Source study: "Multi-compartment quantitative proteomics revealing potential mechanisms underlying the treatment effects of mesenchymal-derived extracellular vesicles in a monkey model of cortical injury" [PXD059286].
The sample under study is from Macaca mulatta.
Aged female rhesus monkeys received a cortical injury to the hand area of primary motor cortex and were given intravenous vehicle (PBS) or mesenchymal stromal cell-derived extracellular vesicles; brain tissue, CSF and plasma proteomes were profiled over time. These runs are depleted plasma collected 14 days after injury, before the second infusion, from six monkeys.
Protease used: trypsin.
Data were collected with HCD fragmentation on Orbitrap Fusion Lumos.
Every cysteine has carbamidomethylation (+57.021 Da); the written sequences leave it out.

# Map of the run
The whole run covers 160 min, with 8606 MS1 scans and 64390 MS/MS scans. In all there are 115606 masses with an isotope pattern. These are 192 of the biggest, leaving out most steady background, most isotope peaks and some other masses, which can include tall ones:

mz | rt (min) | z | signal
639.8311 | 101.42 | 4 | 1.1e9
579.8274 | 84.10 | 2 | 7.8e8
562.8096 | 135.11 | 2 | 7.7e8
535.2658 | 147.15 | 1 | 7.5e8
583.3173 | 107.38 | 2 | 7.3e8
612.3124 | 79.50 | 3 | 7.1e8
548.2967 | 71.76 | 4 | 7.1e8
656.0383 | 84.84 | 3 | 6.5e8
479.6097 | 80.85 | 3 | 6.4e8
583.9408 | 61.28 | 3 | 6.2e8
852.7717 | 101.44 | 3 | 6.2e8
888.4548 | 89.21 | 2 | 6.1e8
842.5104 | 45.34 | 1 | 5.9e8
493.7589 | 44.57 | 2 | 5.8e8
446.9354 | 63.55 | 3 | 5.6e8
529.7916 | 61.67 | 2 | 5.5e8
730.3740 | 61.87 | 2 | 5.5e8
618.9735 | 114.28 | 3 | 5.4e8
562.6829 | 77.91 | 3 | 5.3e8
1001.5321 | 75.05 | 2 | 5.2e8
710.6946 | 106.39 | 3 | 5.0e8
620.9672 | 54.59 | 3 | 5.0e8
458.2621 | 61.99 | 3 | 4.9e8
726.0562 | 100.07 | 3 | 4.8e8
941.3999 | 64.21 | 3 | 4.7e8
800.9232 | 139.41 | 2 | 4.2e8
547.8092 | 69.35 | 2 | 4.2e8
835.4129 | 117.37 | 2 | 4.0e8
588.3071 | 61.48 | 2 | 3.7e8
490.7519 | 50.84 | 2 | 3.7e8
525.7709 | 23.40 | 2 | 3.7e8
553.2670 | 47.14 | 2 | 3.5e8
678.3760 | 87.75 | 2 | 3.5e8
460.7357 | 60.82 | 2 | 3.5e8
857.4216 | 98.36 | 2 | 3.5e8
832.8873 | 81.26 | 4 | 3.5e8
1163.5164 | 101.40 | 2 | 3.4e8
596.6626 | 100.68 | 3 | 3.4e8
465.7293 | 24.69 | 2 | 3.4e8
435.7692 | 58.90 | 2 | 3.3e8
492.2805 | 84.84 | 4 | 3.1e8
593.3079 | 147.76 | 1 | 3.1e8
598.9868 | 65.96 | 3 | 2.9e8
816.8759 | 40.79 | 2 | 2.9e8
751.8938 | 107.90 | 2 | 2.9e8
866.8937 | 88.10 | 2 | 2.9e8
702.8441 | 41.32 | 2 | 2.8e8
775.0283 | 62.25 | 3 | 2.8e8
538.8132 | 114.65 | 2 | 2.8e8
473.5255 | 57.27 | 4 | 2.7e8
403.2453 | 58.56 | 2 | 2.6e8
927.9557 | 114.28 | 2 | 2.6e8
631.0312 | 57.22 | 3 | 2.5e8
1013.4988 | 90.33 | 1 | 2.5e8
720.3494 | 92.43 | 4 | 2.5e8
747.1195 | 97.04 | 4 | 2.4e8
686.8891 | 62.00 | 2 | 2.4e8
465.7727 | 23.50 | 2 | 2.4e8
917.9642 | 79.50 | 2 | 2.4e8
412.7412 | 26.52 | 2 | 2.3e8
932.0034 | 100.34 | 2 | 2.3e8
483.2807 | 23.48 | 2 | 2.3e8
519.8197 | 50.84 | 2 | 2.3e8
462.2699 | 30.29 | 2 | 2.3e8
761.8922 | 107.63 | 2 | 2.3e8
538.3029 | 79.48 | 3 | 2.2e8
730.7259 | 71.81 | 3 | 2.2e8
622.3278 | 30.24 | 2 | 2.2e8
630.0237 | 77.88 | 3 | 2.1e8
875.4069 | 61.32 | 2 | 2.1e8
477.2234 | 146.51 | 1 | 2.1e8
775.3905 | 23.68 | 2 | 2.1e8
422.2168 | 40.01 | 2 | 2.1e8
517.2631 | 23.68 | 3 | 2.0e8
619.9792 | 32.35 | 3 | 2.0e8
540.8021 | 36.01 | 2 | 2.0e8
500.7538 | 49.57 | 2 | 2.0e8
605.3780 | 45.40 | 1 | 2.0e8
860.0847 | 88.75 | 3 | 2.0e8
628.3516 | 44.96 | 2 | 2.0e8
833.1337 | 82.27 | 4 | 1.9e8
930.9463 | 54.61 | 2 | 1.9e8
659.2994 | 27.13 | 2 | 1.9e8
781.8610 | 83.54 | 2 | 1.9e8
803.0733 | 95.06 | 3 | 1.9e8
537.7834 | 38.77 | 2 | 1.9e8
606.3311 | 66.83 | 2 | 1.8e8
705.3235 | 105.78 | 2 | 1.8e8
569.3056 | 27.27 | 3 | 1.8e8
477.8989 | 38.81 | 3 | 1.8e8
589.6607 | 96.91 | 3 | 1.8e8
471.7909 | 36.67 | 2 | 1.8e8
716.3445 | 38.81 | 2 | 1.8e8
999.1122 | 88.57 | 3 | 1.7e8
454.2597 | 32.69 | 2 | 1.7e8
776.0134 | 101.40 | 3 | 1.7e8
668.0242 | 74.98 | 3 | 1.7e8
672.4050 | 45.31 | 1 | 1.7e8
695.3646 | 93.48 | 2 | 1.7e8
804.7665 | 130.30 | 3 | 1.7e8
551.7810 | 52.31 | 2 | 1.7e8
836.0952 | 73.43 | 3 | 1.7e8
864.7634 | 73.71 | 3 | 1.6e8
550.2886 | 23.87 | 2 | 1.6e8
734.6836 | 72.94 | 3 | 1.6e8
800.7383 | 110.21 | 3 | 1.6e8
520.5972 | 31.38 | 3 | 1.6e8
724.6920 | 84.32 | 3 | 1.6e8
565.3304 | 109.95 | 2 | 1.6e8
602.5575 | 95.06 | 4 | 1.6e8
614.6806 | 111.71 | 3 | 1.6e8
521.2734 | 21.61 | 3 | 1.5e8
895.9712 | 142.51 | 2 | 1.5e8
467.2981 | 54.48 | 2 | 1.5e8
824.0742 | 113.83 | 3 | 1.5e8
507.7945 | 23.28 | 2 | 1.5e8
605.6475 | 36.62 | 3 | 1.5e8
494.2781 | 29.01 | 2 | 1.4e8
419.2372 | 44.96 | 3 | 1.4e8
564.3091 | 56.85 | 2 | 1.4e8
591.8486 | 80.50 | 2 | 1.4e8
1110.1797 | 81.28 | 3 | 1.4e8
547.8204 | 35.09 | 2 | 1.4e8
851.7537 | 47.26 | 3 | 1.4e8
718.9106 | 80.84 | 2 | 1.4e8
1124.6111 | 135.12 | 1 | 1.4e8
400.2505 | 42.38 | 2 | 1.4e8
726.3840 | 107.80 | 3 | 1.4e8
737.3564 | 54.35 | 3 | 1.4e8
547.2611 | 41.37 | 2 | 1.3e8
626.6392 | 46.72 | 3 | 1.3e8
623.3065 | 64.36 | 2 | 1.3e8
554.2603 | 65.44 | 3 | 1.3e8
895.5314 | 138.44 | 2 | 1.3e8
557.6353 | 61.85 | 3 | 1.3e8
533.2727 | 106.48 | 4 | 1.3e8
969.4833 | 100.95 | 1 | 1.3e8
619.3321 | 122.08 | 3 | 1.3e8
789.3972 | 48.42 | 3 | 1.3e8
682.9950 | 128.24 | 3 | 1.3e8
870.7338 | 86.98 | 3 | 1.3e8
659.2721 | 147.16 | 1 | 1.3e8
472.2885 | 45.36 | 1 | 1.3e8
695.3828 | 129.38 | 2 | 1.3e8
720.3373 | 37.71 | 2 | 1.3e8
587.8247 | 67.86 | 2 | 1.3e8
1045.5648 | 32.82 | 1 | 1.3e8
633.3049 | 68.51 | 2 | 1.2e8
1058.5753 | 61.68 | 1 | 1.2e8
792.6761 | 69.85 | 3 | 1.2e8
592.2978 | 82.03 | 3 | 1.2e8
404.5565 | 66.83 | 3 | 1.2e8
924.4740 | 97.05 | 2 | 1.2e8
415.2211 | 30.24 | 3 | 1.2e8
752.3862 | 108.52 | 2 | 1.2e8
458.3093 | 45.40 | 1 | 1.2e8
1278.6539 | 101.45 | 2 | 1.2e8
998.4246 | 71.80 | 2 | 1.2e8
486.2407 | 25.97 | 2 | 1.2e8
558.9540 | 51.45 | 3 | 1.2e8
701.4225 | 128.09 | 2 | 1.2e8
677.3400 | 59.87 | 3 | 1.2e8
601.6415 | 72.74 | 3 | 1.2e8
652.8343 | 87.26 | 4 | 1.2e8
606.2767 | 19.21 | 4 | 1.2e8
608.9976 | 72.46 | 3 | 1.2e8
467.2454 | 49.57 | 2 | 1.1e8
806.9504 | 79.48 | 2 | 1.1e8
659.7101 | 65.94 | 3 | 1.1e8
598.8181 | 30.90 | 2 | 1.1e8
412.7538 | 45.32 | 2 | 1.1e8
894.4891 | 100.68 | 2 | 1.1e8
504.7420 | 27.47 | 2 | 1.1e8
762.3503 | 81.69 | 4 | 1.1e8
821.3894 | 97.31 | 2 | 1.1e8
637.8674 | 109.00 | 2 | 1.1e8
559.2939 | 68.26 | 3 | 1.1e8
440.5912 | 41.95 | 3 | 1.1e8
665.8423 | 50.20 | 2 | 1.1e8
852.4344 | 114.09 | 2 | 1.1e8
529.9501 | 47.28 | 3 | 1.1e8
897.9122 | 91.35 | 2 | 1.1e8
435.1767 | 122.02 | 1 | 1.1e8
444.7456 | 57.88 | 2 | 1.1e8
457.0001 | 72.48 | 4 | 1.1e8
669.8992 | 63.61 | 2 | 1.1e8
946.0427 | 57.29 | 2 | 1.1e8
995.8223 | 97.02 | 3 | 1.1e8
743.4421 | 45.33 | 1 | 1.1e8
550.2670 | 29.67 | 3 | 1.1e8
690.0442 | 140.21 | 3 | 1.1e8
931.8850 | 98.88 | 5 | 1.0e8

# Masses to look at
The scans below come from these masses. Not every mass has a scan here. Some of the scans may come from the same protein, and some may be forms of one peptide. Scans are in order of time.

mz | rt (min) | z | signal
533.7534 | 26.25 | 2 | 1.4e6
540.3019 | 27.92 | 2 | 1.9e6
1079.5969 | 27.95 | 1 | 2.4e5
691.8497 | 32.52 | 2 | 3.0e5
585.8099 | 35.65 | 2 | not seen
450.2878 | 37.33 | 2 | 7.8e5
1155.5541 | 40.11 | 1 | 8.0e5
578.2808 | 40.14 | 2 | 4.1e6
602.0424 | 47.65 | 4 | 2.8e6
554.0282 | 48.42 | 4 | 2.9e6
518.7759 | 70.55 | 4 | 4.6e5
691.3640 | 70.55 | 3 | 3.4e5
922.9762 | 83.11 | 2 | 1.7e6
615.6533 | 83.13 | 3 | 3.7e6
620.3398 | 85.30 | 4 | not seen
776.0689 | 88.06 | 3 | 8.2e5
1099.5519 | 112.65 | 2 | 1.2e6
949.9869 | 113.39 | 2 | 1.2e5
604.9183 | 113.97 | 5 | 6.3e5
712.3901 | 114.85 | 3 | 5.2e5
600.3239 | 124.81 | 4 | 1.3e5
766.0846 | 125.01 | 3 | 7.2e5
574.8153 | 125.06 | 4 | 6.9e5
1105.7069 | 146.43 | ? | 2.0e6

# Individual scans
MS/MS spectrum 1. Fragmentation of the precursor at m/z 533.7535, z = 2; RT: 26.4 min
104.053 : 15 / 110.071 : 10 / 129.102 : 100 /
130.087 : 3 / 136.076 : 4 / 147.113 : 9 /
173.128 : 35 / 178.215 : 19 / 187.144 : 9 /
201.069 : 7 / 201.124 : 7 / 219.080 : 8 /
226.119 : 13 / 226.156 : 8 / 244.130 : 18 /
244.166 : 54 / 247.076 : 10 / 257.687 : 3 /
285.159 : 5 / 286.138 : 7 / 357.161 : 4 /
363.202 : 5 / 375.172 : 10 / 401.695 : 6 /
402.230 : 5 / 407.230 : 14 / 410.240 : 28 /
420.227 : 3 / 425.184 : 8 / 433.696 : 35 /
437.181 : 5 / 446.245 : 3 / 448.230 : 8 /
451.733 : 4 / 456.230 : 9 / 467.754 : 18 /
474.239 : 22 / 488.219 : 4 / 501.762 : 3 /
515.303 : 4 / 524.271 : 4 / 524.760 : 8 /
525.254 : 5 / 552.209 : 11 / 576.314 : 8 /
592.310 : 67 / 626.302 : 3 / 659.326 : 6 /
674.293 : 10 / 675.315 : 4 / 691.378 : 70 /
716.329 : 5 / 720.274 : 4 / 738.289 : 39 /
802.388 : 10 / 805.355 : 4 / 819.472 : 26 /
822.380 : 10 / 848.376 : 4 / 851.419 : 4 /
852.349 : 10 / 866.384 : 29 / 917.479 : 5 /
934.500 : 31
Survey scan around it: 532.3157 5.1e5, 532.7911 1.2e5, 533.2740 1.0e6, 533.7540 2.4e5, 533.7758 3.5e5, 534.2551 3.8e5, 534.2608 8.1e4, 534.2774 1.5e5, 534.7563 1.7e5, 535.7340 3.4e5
Candidate sequences:
1. TVKWDRDM[Oxidation] (0.95)
From: Beta-2-microglobulin (B2M, Q6V7J5)
What each peak is:
y5: 738.289
a2: 173.128
y6++: 433.696
y6: 866.384
imm(M): 104.053
y4: 552.209
y6-CH4SO: 802.388
y5-CH4SO: 674.293
y6-NH3++: 425.184
b2: 201.124
y6-CH4SO++: 401.695
y3: 437.181
b4: 515.303
y6-H2O: 848.376
y5-H2O: 720.274
Looks chimeric with: MDKVGQYPK, charge 2, m/z 533.27; its peaks: y1 147.113, y2 244.166, b2 247.076, b3 375.172, y3 407.230, b4 474.239, y5 592.310, y6 691.378, y7 819.472, b7 822.380, y8 934.500

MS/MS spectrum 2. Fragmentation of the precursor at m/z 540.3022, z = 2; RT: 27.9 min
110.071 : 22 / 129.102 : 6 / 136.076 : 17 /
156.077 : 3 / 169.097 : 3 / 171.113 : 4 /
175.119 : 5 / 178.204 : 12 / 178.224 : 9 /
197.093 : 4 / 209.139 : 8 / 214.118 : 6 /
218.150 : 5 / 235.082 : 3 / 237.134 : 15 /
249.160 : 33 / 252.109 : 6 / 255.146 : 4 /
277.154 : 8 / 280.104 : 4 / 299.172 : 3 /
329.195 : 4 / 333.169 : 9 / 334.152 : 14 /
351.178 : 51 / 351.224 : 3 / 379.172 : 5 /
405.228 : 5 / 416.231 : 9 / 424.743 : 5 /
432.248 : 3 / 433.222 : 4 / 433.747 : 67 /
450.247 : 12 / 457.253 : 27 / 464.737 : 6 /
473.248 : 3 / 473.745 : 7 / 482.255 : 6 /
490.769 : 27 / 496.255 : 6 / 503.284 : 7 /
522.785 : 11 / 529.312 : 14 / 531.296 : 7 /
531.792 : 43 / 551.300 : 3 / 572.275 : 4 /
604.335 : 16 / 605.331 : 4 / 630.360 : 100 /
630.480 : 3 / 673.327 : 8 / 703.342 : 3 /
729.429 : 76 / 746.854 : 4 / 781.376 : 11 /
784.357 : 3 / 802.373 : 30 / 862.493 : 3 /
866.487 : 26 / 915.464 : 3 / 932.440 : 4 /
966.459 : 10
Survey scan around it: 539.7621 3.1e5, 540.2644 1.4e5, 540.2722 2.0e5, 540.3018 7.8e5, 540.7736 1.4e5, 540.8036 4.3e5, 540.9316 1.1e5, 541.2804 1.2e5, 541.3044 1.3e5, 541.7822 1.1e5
Candidate sequences:
1. VNHVTLSGPR (0.99)
From: Beta-2-microglobulin (B2M, Q6V7J5)
What each peak is:
y6: 630.360
y7: 729.429
y8++: 433.747
b3: 351.178
p-NH3++: 531.792
y9++: 490.769
y8: 866.487
imm(H): 110.071
internal HV: 237.134
b3-NH3: 334.152
y5: 529.312
b4: 450.247
y4: 416.231
b3-H2O: 333.169
internal HV-CO: 209.139
p-H2O++: 531.296
y9-NH3++: 482.255
internal NH: 252.109
b2: 214.118
y1: 175.119
y8-H2O++: 424.743
y2-NH3: 255.146
y3: 329.195
b2-NH3: 197.093
b4-NH3: 433.222
b5: 551.300

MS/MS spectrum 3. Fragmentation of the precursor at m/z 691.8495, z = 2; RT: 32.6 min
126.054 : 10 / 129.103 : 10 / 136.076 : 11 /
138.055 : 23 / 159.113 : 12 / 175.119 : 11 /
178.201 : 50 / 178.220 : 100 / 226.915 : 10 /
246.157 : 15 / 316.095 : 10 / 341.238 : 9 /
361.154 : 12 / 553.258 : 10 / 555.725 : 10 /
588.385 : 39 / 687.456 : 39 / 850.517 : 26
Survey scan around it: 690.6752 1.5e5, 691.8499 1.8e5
Candidate sequences:
1. ESDNSYVTLKAR (0.90)
From: Pentraxin family member (CRP, F7DHQ1)
What each peak is:
y5: 588.385
y6: 687.456
y7: 850.517
y2: 246.157
imm(Y): 136.076
y1: 175.119

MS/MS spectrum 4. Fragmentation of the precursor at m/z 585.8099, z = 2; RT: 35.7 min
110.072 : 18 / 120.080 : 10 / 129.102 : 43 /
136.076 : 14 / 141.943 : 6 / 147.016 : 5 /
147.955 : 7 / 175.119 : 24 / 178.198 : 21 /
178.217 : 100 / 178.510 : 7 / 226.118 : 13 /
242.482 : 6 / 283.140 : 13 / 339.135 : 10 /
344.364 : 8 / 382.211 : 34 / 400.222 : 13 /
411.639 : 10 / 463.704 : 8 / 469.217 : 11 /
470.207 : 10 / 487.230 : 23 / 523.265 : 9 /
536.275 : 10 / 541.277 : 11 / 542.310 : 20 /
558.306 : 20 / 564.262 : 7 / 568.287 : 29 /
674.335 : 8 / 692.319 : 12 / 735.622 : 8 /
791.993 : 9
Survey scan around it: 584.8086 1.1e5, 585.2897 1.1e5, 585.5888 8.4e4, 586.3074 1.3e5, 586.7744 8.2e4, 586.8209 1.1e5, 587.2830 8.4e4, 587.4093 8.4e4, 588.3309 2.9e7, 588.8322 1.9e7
Candidate sequences: not identified

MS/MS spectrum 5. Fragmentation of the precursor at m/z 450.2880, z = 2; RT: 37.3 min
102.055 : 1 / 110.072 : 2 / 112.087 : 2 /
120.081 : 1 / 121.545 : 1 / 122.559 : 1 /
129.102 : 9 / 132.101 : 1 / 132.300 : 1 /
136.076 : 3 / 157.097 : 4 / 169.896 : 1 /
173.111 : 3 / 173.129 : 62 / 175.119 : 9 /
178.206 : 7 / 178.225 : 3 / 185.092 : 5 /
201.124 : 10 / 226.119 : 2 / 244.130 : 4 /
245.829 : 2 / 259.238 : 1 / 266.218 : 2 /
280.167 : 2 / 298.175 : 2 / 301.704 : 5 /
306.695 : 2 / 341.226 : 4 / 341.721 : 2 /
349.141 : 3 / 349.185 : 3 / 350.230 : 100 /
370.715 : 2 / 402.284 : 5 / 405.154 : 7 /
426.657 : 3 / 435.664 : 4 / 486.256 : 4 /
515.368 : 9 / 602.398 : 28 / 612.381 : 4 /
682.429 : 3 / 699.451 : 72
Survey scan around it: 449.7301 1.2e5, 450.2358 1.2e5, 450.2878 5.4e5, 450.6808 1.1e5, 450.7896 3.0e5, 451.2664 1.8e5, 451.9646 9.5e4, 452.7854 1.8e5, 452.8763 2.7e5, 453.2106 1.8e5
Candidate sequences:
1. SLPSLVKR (0.99)
From: Mannan-binding lectin serine protease 1 (MASP1, F7HR39)
What each peak is:
y6++: 350.230
y6: 699.451
a2: 173.129
y5: 602.398
b2: 201.124
y1: 175.119
y4: 515.368
internal PS: 185.092
y3: 402.284
y5++: 301.704
internal PS-CO: 157.097
y6-H2O++: 341.226
y6-NH3: 682.429
b3: 298.175
b3-H2O: 280.167
imm(R-NH3): 112.087

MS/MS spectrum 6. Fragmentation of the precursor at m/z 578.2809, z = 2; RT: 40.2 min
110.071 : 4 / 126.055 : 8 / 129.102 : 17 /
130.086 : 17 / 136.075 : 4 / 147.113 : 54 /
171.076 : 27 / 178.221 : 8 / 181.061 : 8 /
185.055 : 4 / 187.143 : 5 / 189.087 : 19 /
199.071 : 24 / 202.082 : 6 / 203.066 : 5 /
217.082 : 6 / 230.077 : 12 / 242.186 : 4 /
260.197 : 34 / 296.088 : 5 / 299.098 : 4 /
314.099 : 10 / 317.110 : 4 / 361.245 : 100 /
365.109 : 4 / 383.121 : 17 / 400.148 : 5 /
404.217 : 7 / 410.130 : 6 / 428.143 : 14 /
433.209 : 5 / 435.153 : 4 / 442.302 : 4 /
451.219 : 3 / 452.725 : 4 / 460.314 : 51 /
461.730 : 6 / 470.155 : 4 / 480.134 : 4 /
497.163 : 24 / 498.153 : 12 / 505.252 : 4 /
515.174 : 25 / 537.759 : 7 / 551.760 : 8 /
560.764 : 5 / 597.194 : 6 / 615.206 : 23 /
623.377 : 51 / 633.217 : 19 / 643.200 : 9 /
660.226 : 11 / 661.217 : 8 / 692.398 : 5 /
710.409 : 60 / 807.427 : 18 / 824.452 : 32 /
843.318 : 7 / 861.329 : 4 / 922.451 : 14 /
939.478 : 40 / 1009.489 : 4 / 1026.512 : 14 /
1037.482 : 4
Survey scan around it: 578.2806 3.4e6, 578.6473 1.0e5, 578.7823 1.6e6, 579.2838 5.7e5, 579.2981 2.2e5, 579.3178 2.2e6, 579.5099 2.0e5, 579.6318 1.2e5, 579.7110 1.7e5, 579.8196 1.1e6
Against scan 3, this peptide measures about 227.14 Da lighter. Moved by the same mass: that scan's y5 to 361.245 (y3 here), y6 to 460.314 (y4 here), y7 to 623.377 (y5 here).
Candidate sequences:
1. ESDNSYVTLK (0.99)
From: Pentraxin family member (CRP, F7DHQ1)
What each peak is:
y3: 361.245
y6: 710.409
y1: 147.113
y5: 623.377
y4: 460.314
y8: 939.478
y2: 260.197
y7: 824.452
b5-H2O: 515.174
b2-H2O: 199.071
a2: 189.087
y7-NH3: 807.427
y1-NH3: 130.086
y1-H2O: 129.102
y8-NH3: 922.451
b4-H2O: 428.143
y9: 1026.512
internal DN: 230.077
b3-H2O: 314.099
y7-NH3++: 404.217
y8-NH3++: 461.730
b2: 217.082
internal NS: 202.082
y6-H2O: 692.398
internal SD: 203.066
y4-H2O: 442.302
imm(Y): 136.075
internal SDN: 317.110
internal SDN-H2O: 299.098
y9-NH3: 1009.489
internal SD-H2O: 185.055
y2-H2O: 242.186
internal SYVT: 451.219

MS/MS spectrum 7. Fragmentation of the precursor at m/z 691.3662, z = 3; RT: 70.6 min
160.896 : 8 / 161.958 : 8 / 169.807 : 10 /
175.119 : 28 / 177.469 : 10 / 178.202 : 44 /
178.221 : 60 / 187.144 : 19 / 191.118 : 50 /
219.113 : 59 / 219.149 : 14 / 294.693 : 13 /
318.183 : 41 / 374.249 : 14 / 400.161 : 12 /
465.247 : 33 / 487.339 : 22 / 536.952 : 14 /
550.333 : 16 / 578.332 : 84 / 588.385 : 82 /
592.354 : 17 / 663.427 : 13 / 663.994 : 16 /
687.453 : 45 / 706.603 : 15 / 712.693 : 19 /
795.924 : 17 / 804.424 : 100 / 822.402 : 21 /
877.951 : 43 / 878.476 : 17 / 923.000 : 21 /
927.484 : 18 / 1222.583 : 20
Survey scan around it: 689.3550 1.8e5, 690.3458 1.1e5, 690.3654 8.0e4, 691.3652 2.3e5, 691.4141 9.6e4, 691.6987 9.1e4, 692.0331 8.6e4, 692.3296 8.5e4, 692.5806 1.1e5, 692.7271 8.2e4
Relative to scan 3, the neutral mass is about 689.39 Da heavier. Recurring here: scan 3's y1, y5 and y6.
Candidate sequences:
1. AFVFPKESDNSYVTLKAR (0.99)
From: Pentraxin family member (CRP, F7DHQ1)
What each peak is:
y14++: 804.424
y5: 588.385
b2: 219.113
a2: 191.118
y6: 687.453
y15++: 877.951
b3: 318.183
b4: 465.247
y1: 175.119
y4: 487.339
b11: 1222.583
y16++: 927.484
y14-NH3++: 795.924
y3: 374.249
y5++: 294.693

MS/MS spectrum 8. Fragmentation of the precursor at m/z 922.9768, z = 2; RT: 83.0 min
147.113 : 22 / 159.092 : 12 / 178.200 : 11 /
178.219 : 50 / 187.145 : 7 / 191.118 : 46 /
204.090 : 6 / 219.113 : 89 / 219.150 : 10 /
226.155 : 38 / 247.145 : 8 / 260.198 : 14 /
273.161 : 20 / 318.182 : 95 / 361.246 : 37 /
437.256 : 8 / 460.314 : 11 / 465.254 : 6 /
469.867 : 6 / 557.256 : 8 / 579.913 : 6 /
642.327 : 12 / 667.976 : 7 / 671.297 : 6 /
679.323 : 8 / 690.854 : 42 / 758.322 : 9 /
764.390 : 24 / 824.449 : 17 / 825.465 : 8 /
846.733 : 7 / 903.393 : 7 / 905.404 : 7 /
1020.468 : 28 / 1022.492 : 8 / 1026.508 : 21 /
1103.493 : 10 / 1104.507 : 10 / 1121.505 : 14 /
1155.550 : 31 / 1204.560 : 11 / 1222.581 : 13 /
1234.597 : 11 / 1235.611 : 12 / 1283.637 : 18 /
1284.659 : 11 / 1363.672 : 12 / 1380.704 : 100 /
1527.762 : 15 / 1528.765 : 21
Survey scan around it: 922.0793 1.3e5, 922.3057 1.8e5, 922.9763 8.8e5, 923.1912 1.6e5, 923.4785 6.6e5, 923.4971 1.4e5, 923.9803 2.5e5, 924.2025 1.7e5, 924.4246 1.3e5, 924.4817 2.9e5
Relative to scan 7, this peptide measures about 227.14 Da lighter. The peaks in common include scan 7's b2, b3, b4 and b11. Shifted by that mass, divided by the ion's charge: that scan's y3 to 147.113 (y1 here), y4 to 260.198 (y2 here), y5 to 361.246 (y3 here), y6 to 460.314 (y4 here), y14++ to 690.854 (y12++ here).
Candidate sequences:
1. AFVFPKESDNSYVTLK (0.99)
From: Pentraxin family member (CRP, F7DHQ1)
What each peak is:
y12: 1380.704
b3: 318.182
b2: 219.113
a2: 191.118
y12++: 690.854
internal PK: 226.155
y3: 361.246
y10: 1155.550
y13++: 764.390
y1: 147.113
y13 M+1: 1528.765
y9: 1026.508
y11: 1283.637
y7: 824.449
y13: 1527.762
y2: 260.198
b11: 1222.581
y12-NH3: 1363.672
y11++: 642.327
y4: 460.314
b11-H2O: 1204.560
internal FV-CO: 219.150
a4: 437.256
internal FV: 247.145
internal PKESD: 557.256
b4: 465.254
internal PKESDN: 671.297

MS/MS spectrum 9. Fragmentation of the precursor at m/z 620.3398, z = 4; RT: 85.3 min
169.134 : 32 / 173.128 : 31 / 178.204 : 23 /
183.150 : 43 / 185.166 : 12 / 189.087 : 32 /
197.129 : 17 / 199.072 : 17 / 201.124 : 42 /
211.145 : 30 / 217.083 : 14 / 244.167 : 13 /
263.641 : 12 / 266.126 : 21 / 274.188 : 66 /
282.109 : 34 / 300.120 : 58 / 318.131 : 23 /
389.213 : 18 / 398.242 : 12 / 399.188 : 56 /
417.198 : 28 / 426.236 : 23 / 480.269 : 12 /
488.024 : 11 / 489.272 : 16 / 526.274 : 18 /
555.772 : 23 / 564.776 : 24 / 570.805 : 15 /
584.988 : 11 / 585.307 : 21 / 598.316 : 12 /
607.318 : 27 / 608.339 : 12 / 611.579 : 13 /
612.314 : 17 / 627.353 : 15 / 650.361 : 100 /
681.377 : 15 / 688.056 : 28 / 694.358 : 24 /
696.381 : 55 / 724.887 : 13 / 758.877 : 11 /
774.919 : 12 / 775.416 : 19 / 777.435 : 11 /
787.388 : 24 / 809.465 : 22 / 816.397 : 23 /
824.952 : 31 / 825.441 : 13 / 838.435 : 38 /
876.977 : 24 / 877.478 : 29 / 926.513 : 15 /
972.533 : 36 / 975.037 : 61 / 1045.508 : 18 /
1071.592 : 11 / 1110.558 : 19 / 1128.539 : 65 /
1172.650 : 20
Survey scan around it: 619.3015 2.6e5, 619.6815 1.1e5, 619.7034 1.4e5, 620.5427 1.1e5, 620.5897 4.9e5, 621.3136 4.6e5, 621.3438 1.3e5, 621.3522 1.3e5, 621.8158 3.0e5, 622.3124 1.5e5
Candidate sequences:
1. DTTVIPVSKEHVTVYLGLHDVR (0.99)
From: Mannan-binding lectin serine protease 1 (MASP1, F7HR39)
What each peak is:
y17+++: 650.361
y2: 274.188
y17++: 975.037
b3-H2O: 300.120
b4-H2O: 399.188
y6: 696.381
internal IP-CO: 183.150
internal TV: 201.124
y8: 972.533
internal PV-CO: 169.134
a2: 189.087
internal TV-CO: 173.128
y14-NH3++: 824.952
internal IP: 211.145
y15++ M+1: 877.478
b4: 417.198
y18+++: 688.056
y15++: 876.977
b3: 318.131
y7: 809.465
y10: 1172.650
y3: 389.213
y4: 526.274
internal PV: 197.129
b2-H2O: 199.072
y11-H2O++: 627.353
y16++: 926.513
b2: 217.083
y4++: 263.641
y9: 1071.592
y15+++: 584.988

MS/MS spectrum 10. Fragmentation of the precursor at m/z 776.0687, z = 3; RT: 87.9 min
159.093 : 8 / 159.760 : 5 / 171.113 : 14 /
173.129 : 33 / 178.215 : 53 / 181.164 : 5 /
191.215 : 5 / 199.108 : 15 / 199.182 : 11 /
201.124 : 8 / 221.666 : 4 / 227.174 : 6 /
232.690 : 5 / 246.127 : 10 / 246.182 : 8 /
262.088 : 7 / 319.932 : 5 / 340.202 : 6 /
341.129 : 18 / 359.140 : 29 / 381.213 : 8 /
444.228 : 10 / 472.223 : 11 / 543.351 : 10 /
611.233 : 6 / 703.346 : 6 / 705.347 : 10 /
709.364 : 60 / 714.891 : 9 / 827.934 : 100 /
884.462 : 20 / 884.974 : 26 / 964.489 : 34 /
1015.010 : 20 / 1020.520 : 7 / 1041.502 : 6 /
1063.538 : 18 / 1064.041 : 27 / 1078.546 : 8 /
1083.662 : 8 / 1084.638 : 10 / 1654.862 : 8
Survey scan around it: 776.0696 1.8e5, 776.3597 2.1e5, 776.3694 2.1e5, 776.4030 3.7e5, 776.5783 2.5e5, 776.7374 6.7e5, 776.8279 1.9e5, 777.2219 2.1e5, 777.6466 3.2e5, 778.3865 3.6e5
Candidate sequences:
1. SLPTCLPECGQPSRSLPSLVK (0.90)
From: Mannan-binding lectin serine protease 1 (MASP1, F7HR39)
What each peak is:
y15++: 827.934
y19+++: 709.364
y17++: 964.489
a2: 173.129
internal PTC: 359.140
y19++ M+1: 1064.041
y16++: 884.462
y18++: 1015.010
y19++: 1063.538
internal PTC-H2O: 341.129
internal PT: 199.108
internal PT-CO: 171.113
internal LPTC: 472.223
y5: 543.351
y13++: 714.891
y10: 1083.662
b4-H2O: 381.213
b2: 201.124
y15: 1654.862
y2: 246.182
internal TC: 262.088

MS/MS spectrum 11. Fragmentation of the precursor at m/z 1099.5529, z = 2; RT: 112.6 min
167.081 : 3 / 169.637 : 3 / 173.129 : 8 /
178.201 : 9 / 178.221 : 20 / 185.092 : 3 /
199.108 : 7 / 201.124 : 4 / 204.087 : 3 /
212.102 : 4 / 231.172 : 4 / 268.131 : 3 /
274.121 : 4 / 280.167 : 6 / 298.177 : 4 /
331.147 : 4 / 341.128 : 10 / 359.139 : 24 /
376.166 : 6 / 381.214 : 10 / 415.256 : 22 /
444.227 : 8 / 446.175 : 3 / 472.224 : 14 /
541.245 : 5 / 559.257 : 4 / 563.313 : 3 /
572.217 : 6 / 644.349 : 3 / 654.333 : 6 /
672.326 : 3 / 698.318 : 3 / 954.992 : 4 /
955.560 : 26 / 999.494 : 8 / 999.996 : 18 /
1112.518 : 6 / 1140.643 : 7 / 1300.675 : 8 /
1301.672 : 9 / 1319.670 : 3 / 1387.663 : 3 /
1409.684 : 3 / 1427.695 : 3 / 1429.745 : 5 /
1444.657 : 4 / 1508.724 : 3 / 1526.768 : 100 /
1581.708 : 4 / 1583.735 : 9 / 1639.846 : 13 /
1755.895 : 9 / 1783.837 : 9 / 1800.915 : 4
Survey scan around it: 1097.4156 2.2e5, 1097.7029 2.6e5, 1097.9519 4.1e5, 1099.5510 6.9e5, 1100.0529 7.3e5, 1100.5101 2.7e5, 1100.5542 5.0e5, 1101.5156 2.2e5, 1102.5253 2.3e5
Against scan 10, this peptide measures about 128.09 Da lighter. The peaks in common include scan 10's b2. Moved by the same mass, divided by the ion's charge: scan 10's y5 to 415.256 (y4 here), y10 to 955.560 (y9 here), y15 to 1526.768 (y14 here), y19++ to 999.494 (y18++ here).
Candidate sequences:
1. SLPTCLPECGQPSRSLPSLV (0.99)
From: Mannan-binding lectin serine protease 1 (MASP1, F7HR39)
What each peak is:
y14: 1526.768
y9: 955.560
internal PTC: 359.139
y4: 415.256
y18++ M+1: 999.996
internal LPTC: 472.224
y15: 1639.846
internal PTC-H2O: 341.128
b4-H2O: 381.214
b16: 1783.837
b14: 1583.735
y12 M+1: 1301.672
a2: 173.129
y18++: 999.494
y12: 1300.675
y11: 1140.643
internal PT: 199.108
b3-H2O: 280.167
internal PECGQ: 572.217
b6-H2O: 654.333
b5-H2O: 541.245
b3: 298.177
b2: 201.124
y2: 231.172
internal CL: 274.121
b5: 559.257
internal PTCLPE: 698.318
internal PS: 185.092
internal PS-H2O: 167.081

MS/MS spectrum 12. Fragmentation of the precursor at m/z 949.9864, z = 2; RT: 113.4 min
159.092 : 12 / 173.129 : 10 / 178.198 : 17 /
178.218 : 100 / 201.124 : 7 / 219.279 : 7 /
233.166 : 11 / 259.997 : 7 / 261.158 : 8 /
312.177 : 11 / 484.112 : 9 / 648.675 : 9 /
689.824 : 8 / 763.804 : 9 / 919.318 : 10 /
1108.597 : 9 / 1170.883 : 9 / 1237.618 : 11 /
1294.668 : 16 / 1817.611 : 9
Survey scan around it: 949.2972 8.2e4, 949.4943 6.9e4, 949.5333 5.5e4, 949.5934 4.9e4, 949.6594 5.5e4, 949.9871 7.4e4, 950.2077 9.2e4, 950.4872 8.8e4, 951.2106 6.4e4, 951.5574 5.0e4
Candidate sequences: no peptide assigned

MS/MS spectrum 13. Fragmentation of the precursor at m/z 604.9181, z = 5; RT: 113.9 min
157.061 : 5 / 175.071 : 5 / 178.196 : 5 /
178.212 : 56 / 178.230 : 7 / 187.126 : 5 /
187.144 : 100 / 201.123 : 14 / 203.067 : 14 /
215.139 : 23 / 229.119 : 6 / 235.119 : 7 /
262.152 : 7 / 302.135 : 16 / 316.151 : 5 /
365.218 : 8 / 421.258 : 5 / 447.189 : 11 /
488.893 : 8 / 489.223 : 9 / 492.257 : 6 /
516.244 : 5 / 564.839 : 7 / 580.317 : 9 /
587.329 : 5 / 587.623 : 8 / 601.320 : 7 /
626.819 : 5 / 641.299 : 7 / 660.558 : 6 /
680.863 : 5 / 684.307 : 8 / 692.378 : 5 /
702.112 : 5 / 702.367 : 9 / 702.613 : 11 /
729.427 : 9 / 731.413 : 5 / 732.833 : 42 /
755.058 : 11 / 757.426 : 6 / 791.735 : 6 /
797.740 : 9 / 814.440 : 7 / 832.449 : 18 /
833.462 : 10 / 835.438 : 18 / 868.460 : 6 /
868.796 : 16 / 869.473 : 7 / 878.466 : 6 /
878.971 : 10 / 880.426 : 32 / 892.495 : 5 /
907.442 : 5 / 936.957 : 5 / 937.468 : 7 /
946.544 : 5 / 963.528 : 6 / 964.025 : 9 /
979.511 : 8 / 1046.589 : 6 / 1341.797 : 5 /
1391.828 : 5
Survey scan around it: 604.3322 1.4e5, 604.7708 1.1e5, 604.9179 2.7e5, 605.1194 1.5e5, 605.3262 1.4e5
Candidate sequences:
1. TLSDVLQYVKLPVVPHAECKTSYESR isolated at M+1 (0.90)
From: Mannan-binding lectin serine protease 1 (MASP1, F7HR39)
What each peak is:
a2: 187.144
y12++: 732.833
y15++: 880.426
b2: 215.139
y21+++: 835.438
internal SDV: 302.135
y22+++ M+1: 868.796
y19+++: 755.058
y12+++ M+1: 489.223
y20+++: 797.740
y12+++: 488.893
y11++: 684.307
p-NH3^5: 601.320
y2: 262.152
y22+++: 868.460
internal LSD: 316.151

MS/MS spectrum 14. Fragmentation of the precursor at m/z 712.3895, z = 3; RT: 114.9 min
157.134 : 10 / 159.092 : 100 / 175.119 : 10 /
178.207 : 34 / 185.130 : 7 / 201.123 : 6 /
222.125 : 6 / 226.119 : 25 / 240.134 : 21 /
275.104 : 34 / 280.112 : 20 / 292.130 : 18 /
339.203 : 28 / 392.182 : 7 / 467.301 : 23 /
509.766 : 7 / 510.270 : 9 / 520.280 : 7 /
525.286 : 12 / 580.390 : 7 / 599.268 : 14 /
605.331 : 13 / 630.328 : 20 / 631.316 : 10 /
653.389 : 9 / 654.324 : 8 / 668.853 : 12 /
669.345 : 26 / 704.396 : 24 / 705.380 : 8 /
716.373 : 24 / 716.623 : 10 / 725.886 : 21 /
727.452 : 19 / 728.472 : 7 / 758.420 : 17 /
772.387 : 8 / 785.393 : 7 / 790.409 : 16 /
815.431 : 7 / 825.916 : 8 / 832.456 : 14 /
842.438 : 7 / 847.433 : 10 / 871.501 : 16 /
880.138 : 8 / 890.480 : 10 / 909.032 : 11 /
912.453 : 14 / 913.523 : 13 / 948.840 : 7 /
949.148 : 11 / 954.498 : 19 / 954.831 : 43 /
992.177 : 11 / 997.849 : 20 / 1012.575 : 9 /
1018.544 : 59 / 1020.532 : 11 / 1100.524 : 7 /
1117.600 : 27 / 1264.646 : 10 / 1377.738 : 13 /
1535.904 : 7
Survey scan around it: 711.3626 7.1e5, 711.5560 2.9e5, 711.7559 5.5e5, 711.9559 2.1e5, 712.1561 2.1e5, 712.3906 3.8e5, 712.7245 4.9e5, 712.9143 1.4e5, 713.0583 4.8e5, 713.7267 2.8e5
Candidate sequences:
1. ALKYEVQGEVFIKPQLWS (0.99)
From: Pentraxin family member (CRP, F7DHQ1)
What each peak is:
imm(W): 159.092
internal PQL: 339.203
b10: 1117.600
y12++: 716.373
b6: 704.396
internal IKPQ: 467.301
y5: 630.328
y2: 292.130
y6: 758.420
y7: 871.501
b7: 832.456
b5: 605.331
b12: 1377.738
b16-H2O++: 913.523
internal PQLW: 525.286
a2: 157.134
b11: 1264.646
internal YEV: 392.182
b2: 185.130
internal KYEV: 520.280
b7-NH3: 815.431
b9++: 509.766

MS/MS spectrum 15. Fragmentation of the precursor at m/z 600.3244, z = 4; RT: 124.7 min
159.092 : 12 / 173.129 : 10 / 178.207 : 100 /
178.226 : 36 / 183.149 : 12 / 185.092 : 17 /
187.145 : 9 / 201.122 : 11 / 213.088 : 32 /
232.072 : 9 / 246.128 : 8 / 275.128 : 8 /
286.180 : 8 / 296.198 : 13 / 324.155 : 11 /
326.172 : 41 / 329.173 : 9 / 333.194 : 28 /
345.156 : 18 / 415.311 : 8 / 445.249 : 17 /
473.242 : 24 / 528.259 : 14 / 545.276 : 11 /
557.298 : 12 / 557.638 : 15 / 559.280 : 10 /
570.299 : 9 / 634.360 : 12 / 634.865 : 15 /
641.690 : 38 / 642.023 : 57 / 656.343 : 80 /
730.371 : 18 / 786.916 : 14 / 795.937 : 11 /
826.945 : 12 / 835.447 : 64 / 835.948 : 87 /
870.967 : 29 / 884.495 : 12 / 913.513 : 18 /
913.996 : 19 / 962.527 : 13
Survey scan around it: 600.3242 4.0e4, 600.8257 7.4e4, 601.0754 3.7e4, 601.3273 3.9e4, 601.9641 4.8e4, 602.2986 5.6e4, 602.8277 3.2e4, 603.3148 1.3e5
Candidate sequences: no reliable match

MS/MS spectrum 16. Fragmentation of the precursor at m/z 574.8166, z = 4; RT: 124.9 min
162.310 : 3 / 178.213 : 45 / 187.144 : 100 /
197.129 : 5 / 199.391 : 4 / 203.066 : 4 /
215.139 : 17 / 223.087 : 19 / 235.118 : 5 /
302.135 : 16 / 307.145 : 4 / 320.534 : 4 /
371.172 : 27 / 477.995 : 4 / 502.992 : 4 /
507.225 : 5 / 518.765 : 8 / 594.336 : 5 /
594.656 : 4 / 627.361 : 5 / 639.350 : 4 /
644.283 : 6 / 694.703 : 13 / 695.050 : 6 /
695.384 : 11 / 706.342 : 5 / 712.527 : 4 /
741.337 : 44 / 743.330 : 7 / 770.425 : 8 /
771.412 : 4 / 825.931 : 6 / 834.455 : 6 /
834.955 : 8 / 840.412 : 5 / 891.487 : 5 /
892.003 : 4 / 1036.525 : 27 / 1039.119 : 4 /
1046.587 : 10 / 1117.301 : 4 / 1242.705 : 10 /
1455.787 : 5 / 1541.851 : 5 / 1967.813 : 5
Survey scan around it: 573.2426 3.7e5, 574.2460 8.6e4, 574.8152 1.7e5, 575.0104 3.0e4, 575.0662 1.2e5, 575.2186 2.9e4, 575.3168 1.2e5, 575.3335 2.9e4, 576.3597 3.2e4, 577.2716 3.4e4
Candidate sequences:
1. TLSDVLQYVKLPVVPHAECK (0.99)
From: Mannan-binding lectin serine protease 1 (MASP1, F7HR39)
What each peak is:
a2: 187.144
y6: 741.337
y9: 1036.525
y6++: 371.172
b2: 215.139
internal SDV: 302.135
y18+++: 694.703
b11-H2O: 1242.705
y9++: 518.765
y14++ M+1: 834.955
y13++: 770.425
y14++: 834.455
y14-NH3++: 825.931
y5: 644.283
y15+++: 594.336
internal PH: 235.118
y16+++: 627.361
y7: 840.412
y4: 507.225
b2-H2O: 197.129
y2: 307.145
y11++: 639.350
internal SD: 203.066

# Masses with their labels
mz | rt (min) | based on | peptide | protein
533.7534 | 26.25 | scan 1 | TVKWDRDM[Oxidation] | B2M
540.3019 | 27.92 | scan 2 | VNHVTLSGPR | B2M
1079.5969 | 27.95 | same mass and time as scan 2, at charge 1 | VNHVTLSGPR | B2M
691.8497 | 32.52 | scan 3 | ESDNSYVTLKAR | CRP
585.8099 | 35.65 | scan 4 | unknown | -
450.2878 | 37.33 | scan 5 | SLPSLVKR | MASP1
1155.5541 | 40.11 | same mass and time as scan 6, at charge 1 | ESDNSYVTLK | CRP
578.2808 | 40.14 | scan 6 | ESDNSYVTLK | CRP
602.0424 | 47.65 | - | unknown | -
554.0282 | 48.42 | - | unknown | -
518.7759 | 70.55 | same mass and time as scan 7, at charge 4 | AFVFPKESDNSYVTLKAR | CRP
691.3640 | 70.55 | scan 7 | AFVFPKESDNSYVTLKAR | CRP
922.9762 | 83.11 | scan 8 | AFVFPKESDNSYVTLK | CRP
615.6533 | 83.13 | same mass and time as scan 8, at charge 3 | AFVFPKESDNSYVTLK | CRP
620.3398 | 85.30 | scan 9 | DTTVIPVSKEHVTVYLGLHDVR | MASP1
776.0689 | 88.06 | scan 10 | SLPTCLPECGQPSRSLPSLVK | MASP1
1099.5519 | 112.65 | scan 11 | SLPTCLPECGQPSRSLPSLV | MASP1
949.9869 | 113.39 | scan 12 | unknown | -
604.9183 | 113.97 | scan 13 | TLSDVLQYVKLPVVPHAECKTSYESR isolated at M+1 | MASP1
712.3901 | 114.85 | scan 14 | ALKYEVQGEVFIKPQLWS | CRP
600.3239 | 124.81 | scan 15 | unknown | -
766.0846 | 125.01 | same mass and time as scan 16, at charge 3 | TLSDVLQYVKLPVVPHAECK | MASP1
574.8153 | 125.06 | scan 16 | TLSDVLQYVKLPVVPHAECK | MASP1
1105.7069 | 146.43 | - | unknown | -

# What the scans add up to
- Scans 1 and 2: 2 peptides of Beta-2-microglobulin (B2M, Q6V7J5). These scans cover residues 102-119 of its 119 residues.
- Scans 3, 6, 7, 8 and 14: 5 peptides of Pentraxin family member (CRP, F7DHQ1). These scans cover residues 26-43 and 207-224 of its 224 residues.
- Scans 5, 9, 10, 11, 13 and 16: 6 peptides of Mannan-binding lectin serine protease 1 (MASP1, F7HR39). These scans cover residues 453-474, 530-551 and 637-662 of its 753 residues.